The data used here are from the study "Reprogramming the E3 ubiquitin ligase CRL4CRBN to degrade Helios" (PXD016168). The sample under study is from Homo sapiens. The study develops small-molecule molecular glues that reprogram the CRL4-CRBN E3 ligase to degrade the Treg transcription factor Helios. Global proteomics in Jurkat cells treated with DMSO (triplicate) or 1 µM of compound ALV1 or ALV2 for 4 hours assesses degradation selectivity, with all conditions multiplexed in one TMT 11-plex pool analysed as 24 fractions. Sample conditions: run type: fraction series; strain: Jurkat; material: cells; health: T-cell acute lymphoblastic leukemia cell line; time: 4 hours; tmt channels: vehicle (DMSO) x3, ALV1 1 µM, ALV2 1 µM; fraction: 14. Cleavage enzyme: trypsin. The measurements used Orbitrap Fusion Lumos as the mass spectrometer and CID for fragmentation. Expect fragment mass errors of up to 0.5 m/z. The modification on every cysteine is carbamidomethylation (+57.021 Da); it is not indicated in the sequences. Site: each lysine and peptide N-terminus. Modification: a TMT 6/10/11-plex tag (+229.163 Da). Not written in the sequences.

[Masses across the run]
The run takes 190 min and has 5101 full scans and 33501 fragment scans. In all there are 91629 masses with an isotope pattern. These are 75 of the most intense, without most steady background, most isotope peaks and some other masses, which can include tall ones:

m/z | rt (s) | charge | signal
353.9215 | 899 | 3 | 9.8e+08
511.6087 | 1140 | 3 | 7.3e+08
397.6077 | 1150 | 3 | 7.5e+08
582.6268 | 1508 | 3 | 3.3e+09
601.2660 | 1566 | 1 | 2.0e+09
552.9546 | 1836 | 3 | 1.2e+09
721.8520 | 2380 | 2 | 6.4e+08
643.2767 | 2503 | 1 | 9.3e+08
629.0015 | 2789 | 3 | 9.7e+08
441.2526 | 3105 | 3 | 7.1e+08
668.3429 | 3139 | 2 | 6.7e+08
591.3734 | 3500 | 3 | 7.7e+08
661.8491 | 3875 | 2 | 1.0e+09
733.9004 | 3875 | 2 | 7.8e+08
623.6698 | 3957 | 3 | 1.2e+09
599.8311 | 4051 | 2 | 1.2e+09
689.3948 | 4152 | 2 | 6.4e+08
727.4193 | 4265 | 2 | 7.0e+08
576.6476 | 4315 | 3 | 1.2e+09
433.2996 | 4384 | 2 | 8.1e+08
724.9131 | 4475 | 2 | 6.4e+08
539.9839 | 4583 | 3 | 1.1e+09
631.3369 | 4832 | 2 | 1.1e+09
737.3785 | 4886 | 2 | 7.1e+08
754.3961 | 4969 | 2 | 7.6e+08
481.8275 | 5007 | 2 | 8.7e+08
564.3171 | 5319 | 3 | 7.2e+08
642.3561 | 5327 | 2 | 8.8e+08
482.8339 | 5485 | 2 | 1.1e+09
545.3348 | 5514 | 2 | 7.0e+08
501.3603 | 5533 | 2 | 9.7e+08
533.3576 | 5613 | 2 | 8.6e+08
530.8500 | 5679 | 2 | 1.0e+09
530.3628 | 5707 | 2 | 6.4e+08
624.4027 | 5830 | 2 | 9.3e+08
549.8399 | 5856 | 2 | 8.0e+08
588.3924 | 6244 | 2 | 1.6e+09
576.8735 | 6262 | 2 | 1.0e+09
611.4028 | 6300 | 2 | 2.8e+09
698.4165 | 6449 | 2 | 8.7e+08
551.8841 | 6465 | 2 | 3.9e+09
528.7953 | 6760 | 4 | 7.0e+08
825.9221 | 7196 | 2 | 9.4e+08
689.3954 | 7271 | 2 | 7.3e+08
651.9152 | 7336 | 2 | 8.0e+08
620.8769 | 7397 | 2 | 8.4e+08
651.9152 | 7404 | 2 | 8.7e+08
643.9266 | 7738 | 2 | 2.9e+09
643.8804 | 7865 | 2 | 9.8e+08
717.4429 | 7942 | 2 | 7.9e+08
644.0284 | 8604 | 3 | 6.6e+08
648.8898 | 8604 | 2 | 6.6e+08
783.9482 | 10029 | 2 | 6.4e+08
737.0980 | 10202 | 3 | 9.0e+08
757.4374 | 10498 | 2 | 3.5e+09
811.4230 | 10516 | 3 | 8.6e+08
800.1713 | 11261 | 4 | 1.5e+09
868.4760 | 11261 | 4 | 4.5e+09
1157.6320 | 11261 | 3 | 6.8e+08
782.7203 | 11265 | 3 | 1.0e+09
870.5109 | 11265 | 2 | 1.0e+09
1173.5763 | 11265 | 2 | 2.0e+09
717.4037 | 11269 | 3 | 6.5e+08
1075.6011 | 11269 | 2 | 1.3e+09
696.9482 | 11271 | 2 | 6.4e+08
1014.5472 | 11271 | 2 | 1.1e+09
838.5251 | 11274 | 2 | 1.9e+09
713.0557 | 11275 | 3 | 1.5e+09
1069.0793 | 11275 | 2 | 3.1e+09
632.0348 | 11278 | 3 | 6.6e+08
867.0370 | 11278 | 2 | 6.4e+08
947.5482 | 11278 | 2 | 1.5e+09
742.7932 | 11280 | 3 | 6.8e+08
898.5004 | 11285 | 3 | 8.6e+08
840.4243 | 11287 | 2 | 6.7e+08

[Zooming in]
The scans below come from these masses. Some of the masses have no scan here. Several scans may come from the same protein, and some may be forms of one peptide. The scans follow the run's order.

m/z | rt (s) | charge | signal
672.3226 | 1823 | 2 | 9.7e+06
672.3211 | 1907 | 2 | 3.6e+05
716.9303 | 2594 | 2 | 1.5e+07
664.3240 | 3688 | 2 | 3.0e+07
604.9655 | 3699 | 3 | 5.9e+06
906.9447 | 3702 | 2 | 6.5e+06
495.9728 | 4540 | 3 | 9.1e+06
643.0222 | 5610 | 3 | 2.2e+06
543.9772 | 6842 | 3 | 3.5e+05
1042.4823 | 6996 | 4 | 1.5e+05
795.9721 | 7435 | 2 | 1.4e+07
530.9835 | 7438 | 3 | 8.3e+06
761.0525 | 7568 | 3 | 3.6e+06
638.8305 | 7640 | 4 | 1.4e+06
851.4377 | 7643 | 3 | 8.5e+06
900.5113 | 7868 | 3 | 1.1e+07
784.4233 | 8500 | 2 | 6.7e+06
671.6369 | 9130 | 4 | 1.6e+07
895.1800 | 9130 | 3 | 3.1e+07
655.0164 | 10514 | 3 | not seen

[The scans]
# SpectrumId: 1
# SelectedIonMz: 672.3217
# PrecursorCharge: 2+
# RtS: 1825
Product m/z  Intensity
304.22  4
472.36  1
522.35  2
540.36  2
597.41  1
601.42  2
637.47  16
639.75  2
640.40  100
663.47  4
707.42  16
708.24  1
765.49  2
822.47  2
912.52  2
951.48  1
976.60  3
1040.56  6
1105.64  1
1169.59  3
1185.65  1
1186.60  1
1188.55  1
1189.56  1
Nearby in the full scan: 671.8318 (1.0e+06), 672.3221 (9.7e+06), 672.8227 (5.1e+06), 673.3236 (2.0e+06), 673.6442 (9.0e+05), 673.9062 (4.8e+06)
Fragment matches: 304.22 (y2 +ER), 472.36 (b2 +LE), 601.42 (b3 +E), 1040.56 (b6 +M(+15.99)YE), 1169.59 (b7 +E), 663.47 (prec-H2O++)
First choice: LEEM(+15.99)YEER
ID confidence: 0.90

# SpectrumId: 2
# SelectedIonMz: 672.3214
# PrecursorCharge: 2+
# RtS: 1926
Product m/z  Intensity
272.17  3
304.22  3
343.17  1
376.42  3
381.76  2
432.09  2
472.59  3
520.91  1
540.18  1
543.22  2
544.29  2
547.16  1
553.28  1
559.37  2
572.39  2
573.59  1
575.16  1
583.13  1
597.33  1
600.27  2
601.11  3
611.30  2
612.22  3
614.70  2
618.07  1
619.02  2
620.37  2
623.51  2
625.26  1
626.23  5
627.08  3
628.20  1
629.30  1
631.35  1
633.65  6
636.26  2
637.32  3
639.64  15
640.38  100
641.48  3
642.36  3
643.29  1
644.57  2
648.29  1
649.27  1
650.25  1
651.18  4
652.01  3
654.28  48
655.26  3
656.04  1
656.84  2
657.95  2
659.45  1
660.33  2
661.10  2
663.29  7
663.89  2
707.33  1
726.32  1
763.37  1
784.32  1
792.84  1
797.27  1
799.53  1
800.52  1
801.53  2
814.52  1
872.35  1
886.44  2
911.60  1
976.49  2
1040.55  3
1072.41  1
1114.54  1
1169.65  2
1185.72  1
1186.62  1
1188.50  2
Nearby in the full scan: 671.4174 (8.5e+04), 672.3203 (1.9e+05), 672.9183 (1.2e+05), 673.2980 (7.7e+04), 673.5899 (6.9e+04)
The same precursor as scan 1, but 2 min later. Recurring here: scan 1's b2, b6 and y2.
Fragment matches: 304.22 (y2 +ER), 472.59 (b2 +LE), 1040.55 (b6), 663.29 (prec-H2O++)
First choice: LEEM(+15.99)YEER
ID confidence: 0.90

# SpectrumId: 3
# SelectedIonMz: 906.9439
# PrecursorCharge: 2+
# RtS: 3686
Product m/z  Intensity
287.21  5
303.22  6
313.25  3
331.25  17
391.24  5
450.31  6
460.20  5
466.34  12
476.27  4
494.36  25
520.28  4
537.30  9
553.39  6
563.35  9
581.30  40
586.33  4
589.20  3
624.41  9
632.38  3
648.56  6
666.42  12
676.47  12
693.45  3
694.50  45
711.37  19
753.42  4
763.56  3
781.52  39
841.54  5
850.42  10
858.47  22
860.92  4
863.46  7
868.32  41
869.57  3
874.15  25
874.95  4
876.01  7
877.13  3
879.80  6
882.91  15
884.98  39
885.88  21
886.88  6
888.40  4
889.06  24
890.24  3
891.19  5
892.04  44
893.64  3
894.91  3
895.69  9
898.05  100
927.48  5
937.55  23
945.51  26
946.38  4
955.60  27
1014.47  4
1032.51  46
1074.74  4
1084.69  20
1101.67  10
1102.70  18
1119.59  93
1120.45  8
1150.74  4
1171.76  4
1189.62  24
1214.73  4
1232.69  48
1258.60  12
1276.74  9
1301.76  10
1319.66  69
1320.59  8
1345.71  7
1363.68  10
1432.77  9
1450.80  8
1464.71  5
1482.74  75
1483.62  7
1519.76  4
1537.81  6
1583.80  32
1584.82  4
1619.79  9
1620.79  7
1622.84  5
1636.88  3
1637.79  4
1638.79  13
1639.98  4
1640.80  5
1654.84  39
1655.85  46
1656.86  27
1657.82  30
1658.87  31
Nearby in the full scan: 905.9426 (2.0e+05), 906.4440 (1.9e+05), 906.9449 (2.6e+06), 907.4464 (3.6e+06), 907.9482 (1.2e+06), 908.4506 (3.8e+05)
Fragment matches: 450.31 (y4), 537.30 (y5 +S), 624.41 (y6 +S), 711.37 (y7 +S), 858.47 (y8 +F), 945.51 (y9 +S), 1032.51 (y10 +S), 1119.59 (y11 +S), 1232.69 (y12 +L), 1319.66 (y13 +S), 1482.74 (y14 +Y), 331.25 (b1 +T), 494.36 (b2 +Y), 581.30 (b3 +S), 694.50 (b4 +L), 781.52 (b5 +S), 955.60 (b7 +SS), 1102.70 (b8 +F), 1189.62 (b9 +S), 1276.74 (b10 +S), 1363.68 (b11 +S), 1450.80 (b12 +S), 1537.81 (b13 +S), 1638.79 (b14 +T), 520.28 (y5-NH3), 693.45 (y7-H2O), 841.54 (y8-NH3), 927.48 (y9-H2O), 1014.47 (y10-H2O), 1214.73 (y12-H2O), 1301.76 (y13-H2O), 1464.71 (y14-H2O), 476.27 (b2-H2O), 563.35 (b3-H2O), 676.47 (b4-H2O), 763.56 (b5-H2O), 850.42 (b6-H2O), 937.55 (b7-H2O), 1084.69 (b8-H2O), 1171.76 (b9-H2O), 1258.60 (b10-H2O), 1345.71 (b11-H2O), 1432.77 (b12-H2O), 1519.76 (b13-H2O), 303.22 (a1), 466.34 (a2), 553.39 (a3), 666.42 (a4), 753.42 (a5), 898.05 (prec-H2O++), 946.38 (y9 isotope), 1120.45 (y11 isotope), 1320.59 (y13 isotope), 1483.62 (y14 isotope), 1639.98 (b14 isotope)
First choice: TYSLSSSFSSSSSTR
ID confidence: 0.99

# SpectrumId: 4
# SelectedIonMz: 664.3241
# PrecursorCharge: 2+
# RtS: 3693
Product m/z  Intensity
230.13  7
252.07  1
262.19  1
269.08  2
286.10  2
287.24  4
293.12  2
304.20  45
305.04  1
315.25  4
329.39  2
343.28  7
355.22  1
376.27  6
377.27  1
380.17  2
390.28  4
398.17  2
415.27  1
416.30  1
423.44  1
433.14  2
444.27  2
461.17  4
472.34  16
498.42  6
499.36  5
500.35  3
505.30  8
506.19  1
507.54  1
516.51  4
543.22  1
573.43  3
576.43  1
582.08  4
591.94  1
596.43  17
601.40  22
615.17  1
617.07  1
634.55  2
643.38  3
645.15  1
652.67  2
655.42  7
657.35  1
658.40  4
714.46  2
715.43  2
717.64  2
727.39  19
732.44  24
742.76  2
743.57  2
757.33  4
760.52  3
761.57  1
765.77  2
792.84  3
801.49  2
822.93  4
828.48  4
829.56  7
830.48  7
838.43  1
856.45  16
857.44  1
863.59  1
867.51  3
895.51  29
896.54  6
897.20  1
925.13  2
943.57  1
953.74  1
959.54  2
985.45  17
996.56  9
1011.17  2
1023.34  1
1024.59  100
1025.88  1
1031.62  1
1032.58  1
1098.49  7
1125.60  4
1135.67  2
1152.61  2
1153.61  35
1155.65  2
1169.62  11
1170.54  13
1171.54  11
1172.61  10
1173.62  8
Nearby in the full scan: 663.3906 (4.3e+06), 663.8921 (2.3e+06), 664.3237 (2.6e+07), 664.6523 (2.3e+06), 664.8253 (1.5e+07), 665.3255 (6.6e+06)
Relative to scan 2, the neutral mass is about 15.99 Da lighter. The peaks in common include that scan's b2 and y2. Shifted by that mass: scan 2's b6 to 1024.59.
Fragment matches: 304.20 (y2 +ER), 596.43 (y4 +YE), 727.39 (y5 +M), 856.45 (y6 +E), 985.45 (y7 +E), 343.28 (b1 +L), 472.34 (b2 +E), 601.40 (b3 +E), 732.44 (b4 +M), 895.51 (b5 +Y), 1024.59 (b6 +E), 1153.61 (b7 +E), 287.24 (y2-NH3), 714.46 (b4-H2O), 1135.67 (b7-H2O), 315.25 (a1), 444.27 (a2), 573.43 (a3), 867.51 (a5), 996.56 (a6), 1125.60 (a7), 655.42 (prec-H2O++), 857.44 (y6 isotope), 896.54 (b5 isotope)
First choice: LEEMYEER
ID confidence: 0.99

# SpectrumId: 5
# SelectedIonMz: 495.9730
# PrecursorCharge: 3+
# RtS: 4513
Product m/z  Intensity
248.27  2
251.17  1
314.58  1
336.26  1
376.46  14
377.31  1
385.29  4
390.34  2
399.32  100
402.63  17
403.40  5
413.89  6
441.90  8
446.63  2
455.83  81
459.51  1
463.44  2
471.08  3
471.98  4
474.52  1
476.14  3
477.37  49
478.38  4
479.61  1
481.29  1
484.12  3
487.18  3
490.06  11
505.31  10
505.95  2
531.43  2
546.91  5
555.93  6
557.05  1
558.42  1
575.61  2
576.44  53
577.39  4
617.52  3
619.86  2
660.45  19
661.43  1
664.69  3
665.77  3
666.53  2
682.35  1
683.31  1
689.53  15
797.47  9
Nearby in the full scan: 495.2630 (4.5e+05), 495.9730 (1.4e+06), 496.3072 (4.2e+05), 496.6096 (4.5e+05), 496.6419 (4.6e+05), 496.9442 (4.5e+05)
Fragment matches: 376.46 (y1 +K), 477.37 (y2 +T), 576.44 (y3 +V), 689.53 (y4 +L), 413.89 (y5++ +H), 660.45 (b4), 797.47 (b5 +H), 399.32 (b5++), 455.83 (b6++ +L), 505.31 (b7++ +V), 555.93 (b8++ +T), 546.91 (b8-H2O++), 490.06 (prec-H2O+++), 377.31 (y1 isotope), 577.39 (y3 isotope), 661.43 (b4 isotope)
First choice: TSLEHLVTK
ID confidence: 0.99

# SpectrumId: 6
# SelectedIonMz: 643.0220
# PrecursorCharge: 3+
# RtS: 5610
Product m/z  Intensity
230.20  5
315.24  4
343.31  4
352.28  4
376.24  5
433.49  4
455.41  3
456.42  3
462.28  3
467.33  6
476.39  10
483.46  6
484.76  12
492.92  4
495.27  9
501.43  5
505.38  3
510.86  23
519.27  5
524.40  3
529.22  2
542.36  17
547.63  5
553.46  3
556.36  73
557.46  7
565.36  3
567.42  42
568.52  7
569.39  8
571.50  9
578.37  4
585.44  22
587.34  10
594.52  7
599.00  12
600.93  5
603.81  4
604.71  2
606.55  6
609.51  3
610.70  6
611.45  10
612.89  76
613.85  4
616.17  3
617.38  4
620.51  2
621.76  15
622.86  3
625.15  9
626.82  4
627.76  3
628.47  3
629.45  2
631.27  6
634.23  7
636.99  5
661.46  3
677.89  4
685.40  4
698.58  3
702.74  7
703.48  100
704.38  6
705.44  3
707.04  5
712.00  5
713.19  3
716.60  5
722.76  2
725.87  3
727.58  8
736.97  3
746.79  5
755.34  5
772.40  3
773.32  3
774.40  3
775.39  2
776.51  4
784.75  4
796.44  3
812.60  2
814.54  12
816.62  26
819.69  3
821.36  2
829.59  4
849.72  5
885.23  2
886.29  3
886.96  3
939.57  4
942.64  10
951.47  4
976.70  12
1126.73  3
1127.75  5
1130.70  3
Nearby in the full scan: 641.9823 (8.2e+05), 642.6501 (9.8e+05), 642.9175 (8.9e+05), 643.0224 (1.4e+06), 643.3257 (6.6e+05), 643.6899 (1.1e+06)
Fragment matches: 505.38 (y2 +EK), 606.55 (y3 +T), 703.48 (y4 +P), 816.62 (y5 +L), 976.70 (y6 +C), 600.93 (y8++ +SH), 483.46 (b3 +GPV), 727.58 (b5 +PF), 814.54 (b6 +S), 476.39 (b7++ +H), 556.36 (b8++ +C), 612.89 (b9++ +L), 661.46 (b10++ +P), 712.00 (b11++ +T), 776.51 (b12++ +E), 455.41 (a3), 704.38 (y4 isotope)
First choice: GPVPFSHCLPTEK
ID confidence: 0.99

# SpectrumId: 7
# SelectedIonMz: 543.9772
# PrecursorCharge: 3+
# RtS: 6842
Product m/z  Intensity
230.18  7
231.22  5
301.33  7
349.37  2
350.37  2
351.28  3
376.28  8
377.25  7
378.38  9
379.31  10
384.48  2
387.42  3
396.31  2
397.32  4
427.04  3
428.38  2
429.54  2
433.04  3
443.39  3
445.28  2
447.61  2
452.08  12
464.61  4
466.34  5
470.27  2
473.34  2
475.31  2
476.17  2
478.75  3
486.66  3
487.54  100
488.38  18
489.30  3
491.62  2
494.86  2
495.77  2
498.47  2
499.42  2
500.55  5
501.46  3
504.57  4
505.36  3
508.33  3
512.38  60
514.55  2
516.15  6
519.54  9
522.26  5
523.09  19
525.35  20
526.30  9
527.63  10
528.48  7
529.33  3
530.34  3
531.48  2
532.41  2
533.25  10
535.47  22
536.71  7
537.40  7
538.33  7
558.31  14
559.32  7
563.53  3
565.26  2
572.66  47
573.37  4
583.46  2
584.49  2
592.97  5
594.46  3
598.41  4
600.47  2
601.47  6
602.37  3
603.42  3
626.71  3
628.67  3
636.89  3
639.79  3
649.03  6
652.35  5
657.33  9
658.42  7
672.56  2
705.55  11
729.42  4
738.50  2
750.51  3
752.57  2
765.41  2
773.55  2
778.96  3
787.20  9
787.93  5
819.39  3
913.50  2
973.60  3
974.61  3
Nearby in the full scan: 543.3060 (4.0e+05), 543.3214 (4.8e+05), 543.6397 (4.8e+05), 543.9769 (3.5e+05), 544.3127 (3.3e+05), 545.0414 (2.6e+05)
Fragment matches: 558.31 (y5), 657.33 (y6 +V), 428.38 (b2 +VV), 525.35 (b3 +P), 773.55 (b5 +TF), 452.08 (b6++ +E), 973.60 (b7 +A), 487.54 (b7++), 572.66 (b9++ +VA)
First choice: VVPTFEAVAPQSR
ID confidence: 0.90

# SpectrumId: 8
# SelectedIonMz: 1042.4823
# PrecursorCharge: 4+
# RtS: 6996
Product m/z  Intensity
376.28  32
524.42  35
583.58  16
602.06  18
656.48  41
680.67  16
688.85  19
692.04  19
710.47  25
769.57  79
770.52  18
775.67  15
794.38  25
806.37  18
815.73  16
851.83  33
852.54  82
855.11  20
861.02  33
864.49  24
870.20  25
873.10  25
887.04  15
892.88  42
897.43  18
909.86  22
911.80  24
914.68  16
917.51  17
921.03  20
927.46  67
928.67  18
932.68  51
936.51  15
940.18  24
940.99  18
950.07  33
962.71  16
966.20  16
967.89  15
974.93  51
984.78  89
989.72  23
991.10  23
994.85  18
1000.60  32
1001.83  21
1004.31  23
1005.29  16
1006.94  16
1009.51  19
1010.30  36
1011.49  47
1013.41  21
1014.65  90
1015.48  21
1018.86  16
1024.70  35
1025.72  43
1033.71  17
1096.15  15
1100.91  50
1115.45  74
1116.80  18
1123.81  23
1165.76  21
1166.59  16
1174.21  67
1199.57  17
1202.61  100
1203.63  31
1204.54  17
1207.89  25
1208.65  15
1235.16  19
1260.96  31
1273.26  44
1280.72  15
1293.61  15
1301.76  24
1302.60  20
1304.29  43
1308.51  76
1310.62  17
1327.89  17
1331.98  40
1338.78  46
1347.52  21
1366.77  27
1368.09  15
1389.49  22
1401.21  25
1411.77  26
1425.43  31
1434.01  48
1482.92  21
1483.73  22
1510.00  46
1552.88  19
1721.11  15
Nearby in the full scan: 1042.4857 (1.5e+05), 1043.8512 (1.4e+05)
Fragment matches: 524.42 (y4), 710.47 (y6 +GE), 927.46 (y8 +GC), 1014.65 (y9 +S), 1115.45 (y10 +T), 1202.61 (y11 +S), 602.06 (y11++), 1301.76 (y12 +V), 967.89 (y18++), 1100.91 (y21++ +GAH), 1308.51 (y25++), 1401.21 (y26++ +W), 1510.00 (y28++ +GC), 656.48 (b5), 769.57 (b6 +L), 932.68 (b7 +Y), 989.72 (b8 +G), 1366.77 (b11 +CGC), 1552.88 (b12 +W), 1174.21 (b20++), 1304.29 (b22++ +PY), 1434.01 (b25++ +STA), 1331.98 (b36+++), 914.68 (b7-H2O), 770.52 (b6 isotope), 1015.48 (y9 isotope), 1203.63 (y11 isotope), 1302.60 (y12 isotope)
First choice: VGQAALYGCGCWAENTGAHNPYSTAVSTSGCGEHLVR
ID confidence: 0.99

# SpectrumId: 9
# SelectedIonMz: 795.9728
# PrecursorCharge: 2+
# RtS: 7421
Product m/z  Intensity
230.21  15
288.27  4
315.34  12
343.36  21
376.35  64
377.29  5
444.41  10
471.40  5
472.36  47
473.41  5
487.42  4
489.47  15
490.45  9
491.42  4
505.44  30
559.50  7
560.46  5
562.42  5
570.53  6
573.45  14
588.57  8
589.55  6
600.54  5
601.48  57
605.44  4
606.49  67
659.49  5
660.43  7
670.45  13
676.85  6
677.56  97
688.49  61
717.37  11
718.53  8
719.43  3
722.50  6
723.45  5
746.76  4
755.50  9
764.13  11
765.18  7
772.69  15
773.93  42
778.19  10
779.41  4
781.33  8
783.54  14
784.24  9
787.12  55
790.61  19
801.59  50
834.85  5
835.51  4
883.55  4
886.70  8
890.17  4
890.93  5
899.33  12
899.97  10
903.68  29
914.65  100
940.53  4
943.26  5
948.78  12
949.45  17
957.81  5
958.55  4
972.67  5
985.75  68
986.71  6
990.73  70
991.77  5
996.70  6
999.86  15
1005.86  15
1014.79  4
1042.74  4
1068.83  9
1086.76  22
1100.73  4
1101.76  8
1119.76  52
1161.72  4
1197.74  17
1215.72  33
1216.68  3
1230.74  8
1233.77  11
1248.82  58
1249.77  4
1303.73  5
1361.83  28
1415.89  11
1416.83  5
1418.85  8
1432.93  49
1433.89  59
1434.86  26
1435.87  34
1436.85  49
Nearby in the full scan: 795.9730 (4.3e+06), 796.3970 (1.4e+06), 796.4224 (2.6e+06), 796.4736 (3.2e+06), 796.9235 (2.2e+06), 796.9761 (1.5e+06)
Fragment matches: 376.35 (y1 +K), 505.44 (y2 +E), 606.49 (y3 +T), 677.56 (y4 +A), 790.61 (y5 +L), 903.68 (y6 +L), 990.73 (y7 +S), 1119.76 (y8 +E), 1248.82 (y9 +E), 343.36 (b1 +L), 472.36 (b2 +E), 601.48 (b3 +E), 688.49 (b4 +S), 801.59 (b5 +L), 914.65 (b6 +L), 985.75 (b7 +A), 1086.76 (b8 +T), 1215.72 (b9 +E), 487.42 (y2-H2O), 588.57 (y3-H2O), 659.49 (y4-H2O), 772.69 (y5-H2O), 972.67 (y7-H2O), 1101.76 (y8-H2O), 1230.74 (y9-H2O), 670.45 (b4-H2O), 783.54 (b5-H2O), 1068.83 (b8-H2O), 1197.74 (b9-H2O), 315.34 (a1), 444.41 (a2), 573.45 (a3), 886.70 (y6-NH3 or a6), 787.12 (prec-H2O++), 377.29 (y1 isotope), 473.41 (b2 isotope), 986.71 (b7 isotope), 991.77 (y7 isotope), 1216.68 (b9 isotope), 1249.77 (y9 isotope)
First choice: LEESLLATEK
ID confidence: 0.99

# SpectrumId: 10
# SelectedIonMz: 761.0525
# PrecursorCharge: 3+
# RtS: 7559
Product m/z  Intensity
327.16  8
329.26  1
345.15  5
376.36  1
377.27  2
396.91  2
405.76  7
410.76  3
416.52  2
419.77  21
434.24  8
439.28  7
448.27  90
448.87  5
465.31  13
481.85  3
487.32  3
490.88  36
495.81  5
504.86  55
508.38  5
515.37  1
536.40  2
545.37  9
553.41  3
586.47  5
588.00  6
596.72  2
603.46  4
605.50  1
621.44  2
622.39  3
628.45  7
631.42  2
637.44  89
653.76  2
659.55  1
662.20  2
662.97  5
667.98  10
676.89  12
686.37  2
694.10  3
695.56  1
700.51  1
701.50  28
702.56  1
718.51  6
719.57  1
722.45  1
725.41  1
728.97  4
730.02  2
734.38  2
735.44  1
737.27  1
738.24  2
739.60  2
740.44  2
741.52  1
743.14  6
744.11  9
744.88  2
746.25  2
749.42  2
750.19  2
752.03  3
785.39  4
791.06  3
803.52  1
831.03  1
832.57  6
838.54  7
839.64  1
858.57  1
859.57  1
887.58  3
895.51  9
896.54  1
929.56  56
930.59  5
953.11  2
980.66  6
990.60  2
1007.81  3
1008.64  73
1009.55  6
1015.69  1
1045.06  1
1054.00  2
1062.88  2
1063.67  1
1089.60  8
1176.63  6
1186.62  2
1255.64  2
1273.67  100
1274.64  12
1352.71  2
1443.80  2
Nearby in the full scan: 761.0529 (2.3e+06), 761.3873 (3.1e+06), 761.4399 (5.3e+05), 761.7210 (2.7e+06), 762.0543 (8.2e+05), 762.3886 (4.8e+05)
Fragment matches: 508.38 (y4), 832.57 (y7 +PNI), 929.56 (y8 +P), 465.31 (y8++), 1089.60 (y9 +C), 545.37 (y9++), 1176.63 (y10 +S), 1273.67 (y11 +P), 637.44 (y11++), 694.10 (y12++ +I), 1443.80 (y13 +G), 791.06 (y14++ +H), 487.32 (b2 +WA), 586.47 (b3 +V), 701.50 (b4 +D), 838.54 (b5 +H), 419.77 (b5++), 895.51 (b6 +G), 448.27 (b6++), 1008.64 (b7 +I), 504.86 (b7++), 553.41 (b8++ +P), 1352.71 (b10 +SC), 676.89 (b10++), 887.58 (b14++), 603.46 (y5-H2O), 718.51 (y6-NH3), 1255.64 (y11-H2O), 628.45 (y11-H2O++), 588.00 (b9-H2O++), 667.98 (b10-H2O++), 980.66 (a7), 702.56 (b4 isotope), 719.57 (y6-NH3 isotope), 839.64 (b5 isotope), 896.54 (b6 isotope), 930.59 (y8 isotope), 1009.55 (b7 isotope), 1274.64 (y11 isotope)
First choice: WAVDHGIPSCPPNIMTTR
ID confidence: 0.99

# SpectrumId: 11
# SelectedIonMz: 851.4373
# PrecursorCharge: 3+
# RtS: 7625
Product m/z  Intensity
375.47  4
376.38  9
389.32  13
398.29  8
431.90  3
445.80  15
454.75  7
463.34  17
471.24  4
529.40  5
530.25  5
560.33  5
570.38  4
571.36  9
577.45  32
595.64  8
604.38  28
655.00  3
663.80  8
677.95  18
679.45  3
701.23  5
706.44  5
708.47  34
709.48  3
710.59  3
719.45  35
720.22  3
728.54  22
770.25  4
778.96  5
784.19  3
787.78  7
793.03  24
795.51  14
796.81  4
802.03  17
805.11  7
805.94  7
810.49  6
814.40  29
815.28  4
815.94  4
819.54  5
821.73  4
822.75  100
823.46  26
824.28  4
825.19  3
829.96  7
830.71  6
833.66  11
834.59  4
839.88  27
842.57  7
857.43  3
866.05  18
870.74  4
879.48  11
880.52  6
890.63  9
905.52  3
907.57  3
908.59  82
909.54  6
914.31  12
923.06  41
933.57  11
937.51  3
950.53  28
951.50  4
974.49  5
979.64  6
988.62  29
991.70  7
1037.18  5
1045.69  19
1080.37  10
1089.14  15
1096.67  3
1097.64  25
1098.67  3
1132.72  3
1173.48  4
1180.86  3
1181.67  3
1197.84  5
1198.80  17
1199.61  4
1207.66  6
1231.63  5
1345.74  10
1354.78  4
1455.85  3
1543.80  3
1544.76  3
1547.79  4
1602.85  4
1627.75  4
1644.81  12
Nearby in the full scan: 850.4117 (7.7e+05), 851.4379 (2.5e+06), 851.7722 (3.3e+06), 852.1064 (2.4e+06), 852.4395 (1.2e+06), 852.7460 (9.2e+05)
Fragment matches: 376.38 (y1 +K), 463.34 (y2 +S), 577.45 (y3 +N), 950.53 (y6 +QNM), 1097.64 (y7 +F), 1198.80 (y8 +T), 1345.74 (y9 +F), 1547.79 (y11 +SD), 1644.81 (y12 +P), 879.48 (y13++ +L), 991.70 (y15++ +HS), 571.36 (b3 +NLN), 795.51 (b5 +HS), 398.29 (b5++), 908.59 (b6 +L), 1207.66 (b9 +PSD), 604.38 (b9++), 1354.78 (b10 +F), 677.95 (b10++), 1455.85 (b11 +T), 728.54 (b11++), 1602.85 (b12 +F), 802.03 (b12++), 866.05 (b13++ +Q), 1045.69 (b16++ +NMN), 1089.14 (b17++ +S), 933.57 (y6-NH3), 1181.67 (y8-NH3), 890.63 (b6-H2O), 719.45 (b11-H2O++), 793.03 (b12-H2O++), 708.47 (y4 or b4), 822.75 (y12++ or y5), 923.06 (y14++ or b14++), 988.62 (b15++ or b7-NH3), 909.54 (b6 isotope), 951.50 (y6 isotope), 1098.67 (y7 isotope), 1199.61 (y8 isotope)
First choice: NLNHSLPSDFTFQNMNSK
ID confidence: 0.99

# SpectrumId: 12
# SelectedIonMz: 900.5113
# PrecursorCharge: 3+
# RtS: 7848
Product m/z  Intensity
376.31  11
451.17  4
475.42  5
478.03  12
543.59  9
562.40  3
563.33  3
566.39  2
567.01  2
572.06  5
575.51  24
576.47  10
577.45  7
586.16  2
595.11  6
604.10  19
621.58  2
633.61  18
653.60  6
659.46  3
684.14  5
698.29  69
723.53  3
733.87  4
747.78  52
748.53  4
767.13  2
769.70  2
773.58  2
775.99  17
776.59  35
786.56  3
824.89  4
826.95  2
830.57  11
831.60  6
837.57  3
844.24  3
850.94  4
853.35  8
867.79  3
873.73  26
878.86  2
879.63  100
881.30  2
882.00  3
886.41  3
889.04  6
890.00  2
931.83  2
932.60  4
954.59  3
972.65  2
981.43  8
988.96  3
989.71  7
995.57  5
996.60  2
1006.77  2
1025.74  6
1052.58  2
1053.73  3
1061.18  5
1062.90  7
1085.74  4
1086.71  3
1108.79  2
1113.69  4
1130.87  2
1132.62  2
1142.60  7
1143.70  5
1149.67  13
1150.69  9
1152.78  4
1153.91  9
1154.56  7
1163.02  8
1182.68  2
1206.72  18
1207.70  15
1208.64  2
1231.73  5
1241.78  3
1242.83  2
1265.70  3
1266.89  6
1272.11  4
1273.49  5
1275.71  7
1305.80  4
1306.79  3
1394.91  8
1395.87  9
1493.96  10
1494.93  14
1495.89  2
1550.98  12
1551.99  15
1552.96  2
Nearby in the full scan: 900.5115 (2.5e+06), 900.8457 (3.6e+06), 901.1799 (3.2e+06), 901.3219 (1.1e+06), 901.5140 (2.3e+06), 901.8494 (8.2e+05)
Fragment matches: 376.31 (y1 +K), 475.42 (y2 +V), 576.47 (y3 +T), 723.53 (y4 +M(+15.99)), 837.57 (y5 +N), 995.57 (y7 +TG), 1052.58 (y8 +G), 1149.67 (y9 +P), 575.51 (y9++), 1206.72 (y10 +G), 604.10 (y10++), 1305.80 (y11 +V), 653.60 (y11++), 873.73 (y15++), 954.59 (b7), 478.03 (b7++), 1053.73 (b8 +V), 1152.78 (b9 +V), 633.61 (b10++ +L), 1394.91 (b11 +E), 698.29 (b11++), 1493.96 (b12 +V), 747.78 (b12++), 1550.98 (b13 +G), 775.99 (b13++), 853.35 (b15++ +PG), 1132.62 (y9-NH3), 1153.91 (b21-H2O++), 996.60 (y7 isotope), 1150.69 (y9 isotope), 1207.70 (y10 isotope), 1306.79 (y11 isotope)
First choice: AALRPTDVVLEVGPGTGNM(+15.99)TVK
ID confidence: 0.99

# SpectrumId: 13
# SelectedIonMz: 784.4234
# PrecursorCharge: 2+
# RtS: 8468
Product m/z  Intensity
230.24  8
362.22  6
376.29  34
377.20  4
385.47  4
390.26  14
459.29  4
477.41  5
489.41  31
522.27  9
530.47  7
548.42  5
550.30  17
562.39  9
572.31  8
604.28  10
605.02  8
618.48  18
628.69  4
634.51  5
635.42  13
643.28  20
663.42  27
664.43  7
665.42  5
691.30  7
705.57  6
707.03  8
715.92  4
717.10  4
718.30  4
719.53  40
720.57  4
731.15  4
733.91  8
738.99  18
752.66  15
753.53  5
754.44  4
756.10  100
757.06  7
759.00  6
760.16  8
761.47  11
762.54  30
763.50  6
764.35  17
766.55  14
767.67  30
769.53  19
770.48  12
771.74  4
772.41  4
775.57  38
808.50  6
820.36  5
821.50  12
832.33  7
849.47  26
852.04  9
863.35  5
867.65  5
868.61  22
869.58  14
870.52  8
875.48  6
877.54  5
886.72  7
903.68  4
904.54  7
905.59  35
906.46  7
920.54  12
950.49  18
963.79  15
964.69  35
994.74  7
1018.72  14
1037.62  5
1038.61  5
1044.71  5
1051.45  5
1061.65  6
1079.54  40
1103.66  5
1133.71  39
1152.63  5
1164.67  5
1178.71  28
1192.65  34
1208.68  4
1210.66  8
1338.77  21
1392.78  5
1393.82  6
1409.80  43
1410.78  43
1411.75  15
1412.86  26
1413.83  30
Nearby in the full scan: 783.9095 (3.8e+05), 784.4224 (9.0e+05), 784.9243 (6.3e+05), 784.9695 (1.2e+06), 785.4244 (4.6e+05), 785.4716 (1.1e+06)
Fragment matches: 376.29 (y1 +K), 489.41 (y2 +L), 618.48 (y3 +E), 719.53 (y4 +T), 905.59 (y5 +W), 1018.72 (y6 +L), 1178.71 (y7 +C), 390.26 (b1 +C), 550.30 (b2 +C), 663.42 (b3 +L), 849.47 (b4 +W), 950.49 (b5 +T), 1079.54 (b6 +E), 1192.65 (b7 +L), 1061.65 (b6-H2O), 362.22 (a1), 522.27 (a2), 635.42 (a3), 821.50 (a4), 1164.67 (a7), 775.57 (prec-H2O++), 377.20 (y1 isotope), 664.43 (b3 isotope), 720.57 (y4 isotope), 906.46 (y5 isotope)
First choice: CCLWTELK
ID confidence: 0.99

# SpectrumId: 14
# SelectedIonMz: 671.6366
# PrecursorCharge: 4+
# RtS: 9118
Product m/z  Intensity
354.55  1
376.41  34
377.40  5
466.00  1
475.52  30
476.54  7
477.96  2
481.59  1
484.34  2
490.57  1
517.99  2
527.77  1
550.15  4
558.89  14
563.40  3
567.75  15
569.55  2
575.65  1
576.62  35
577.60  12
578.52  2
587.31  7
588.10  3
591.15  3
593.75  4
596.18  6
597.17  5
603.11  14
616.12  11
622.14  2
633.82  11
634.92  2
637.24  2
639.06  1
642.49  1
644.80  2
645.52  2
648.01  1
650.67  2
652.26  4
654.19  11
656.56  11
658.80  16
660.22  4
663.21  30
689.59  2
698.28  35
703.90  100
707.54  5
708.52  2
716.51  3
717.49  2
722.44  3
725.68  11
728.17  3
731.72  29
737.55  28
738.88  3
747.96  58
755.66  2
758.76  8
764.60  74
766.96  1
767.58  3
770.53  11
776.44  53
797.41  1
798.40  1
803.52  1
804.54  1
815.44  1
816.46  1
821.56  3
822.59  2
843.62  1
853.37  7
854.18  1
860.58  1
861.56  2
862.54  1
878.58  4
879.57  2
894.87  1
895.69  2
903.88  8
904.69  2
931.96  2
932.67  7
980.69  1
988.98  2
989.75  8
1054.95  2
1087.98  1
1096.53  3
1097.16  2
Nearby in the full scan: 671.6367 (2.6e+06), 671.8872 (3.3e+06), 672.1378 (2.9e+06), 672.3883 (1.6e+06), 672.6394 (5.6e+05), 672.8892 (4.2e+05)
Relative to scan 12, the neutral mass is about 15.99 Da lighter. Recurring here: that scan's b7++, b10++, b11++, b13++, b15++, y1, y2 and y3. Moved by the same mass, divided by the ion's charge: that scan's y4 to 707.54, y9++ to 567.75.
Fragment matches: 376.41 (y1 +K), 475.52 (y2 +V), 576.62 (y3 +T), 707.54 (y4 +M), 878.58 (y6 +GN), 567.75 (y9++ +PGT), 477.96 (b7++), 633.82 (b10++ +VVL), 698.28 (b11++ +E), 776.44 (b13++ +VG), 853.37 (b15++ +PG), 903.88 (b16++ +T), 377.40 (y1 isotope), 476.54 (y2 isotope), 577.60 (y3 isotope), 708.52 (y4 isotope), 879.57 (y6 isotope)
First choice: AALRPTDVVLEVGPGTGNMTVK
ID confidence: 0.99

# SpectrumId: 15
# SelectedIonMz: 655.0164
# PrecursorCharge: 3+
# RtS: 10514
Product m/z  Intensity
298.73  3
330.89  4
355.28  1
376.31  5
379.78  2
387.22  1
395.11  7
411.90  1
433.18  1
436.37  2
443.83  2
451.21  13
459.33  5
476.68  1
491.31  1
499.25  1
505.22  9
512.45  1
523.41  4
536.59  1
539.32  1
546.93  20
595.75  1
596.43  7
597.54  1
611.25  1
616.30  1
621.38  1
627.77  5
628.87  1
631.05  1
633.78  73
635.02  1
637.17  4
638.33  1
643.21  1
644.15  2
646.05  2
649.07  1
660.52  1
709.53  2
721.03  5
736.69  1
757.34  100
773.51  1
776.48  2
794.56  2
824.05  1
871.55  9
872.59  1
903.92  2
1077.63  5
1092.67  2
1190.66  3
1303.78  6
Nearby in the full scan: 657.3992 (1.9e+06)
Fragment matches: 376.31 (y1 +K), 523.41 (y2 +M(+15.99)), 330.89 (y3++ +H), 1077.63 (b6), 1190.66 (b7 +L), 1303.78 (b8 +L), 721.03 (b9++ +H), 794.56 (b10++ +M(+15.99))
First choice: SLWCWDLLHM(+15.99)K
ID confidence: 0.90

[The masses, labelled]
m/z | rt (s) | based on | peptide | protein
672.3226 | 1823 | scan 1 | LEEM(+15.99)YEER | KIF15
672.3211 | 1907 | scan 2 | LEEM(+15.99)YEER | KIF15
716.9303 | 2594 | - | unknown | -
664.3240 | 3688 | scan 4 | LEEMYEER | KIF15
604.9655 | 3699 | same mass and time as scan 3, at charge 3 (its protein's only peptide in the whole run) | TYSLSSSFSSSSSTR | CCNT1 (rests on one peptide)
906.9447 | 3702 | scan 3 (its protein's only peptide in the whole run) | TYSLSSSFSSSSSTR | CCNT1 (rests on one peptide)
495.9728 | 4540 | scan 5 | TSLEHLVTK | KIF15
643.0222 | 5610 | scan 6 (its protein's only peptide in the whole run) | GPVPFSHCLPTEK | HASPIN (rests on one peptide)
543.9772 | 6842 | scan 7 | VVPTFEAVAPQSR | HAUS5
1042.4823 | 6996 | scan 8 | VGQAALYGCGCWAENTGAHNPYSTAVSTSGCGEHLVR | TASP1
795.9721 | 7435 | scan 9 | LEESLLATEK | KIF15
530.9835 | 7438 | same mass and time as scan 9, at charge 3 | LEESLLATEK | KIF15
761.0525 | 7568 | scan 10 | WAVDHGIPSCPPNIMTTR | TASP1
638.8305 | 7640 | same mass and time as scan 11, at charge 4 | NLNHSLPSDFTFQNMNSK | STK38
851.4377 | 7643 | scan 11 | NLNHSLPSDFTFQNMNSK | STK38
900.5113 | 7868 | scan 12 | AALRPTDVVLEVGPGTGNM(+15.99)TVK | DIMT1
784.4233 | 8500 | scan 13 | CCLWTELK | HAUS5
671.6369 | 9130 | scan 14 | AALRPTDVVLEVGPGTGNMTVK | DIMT1
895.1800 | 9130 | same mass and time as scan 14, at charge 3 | AALRPTDVVLEVGPGTGNMTVK | DIMT1
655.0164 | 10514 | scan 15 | SLWCWDLLHM(+15.99)K | HAUS5

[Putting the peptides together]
- Scans 1, 2, 4, 5 and 9: 3 peptides of Kinesin-like protein KIF15 (KIF15, Q9NS87). These scans cover residues 959-968, 1171-1179 and 1312-1319 of its 1388 residues.
- Scans 7, 13 and 15: 3 peptides of HAUS augmin-like complex subunit 5 (HAUS5, O94927). These scans cover residues 349-356, 429-441 and 530-540 of its 633 residues.
- Scans 8 and 10: 2 peptides of Threonine aspartase 1 (TASP1, Q9H6P5). These scans cover residues 173-190 and 263-299 of its 420 residues.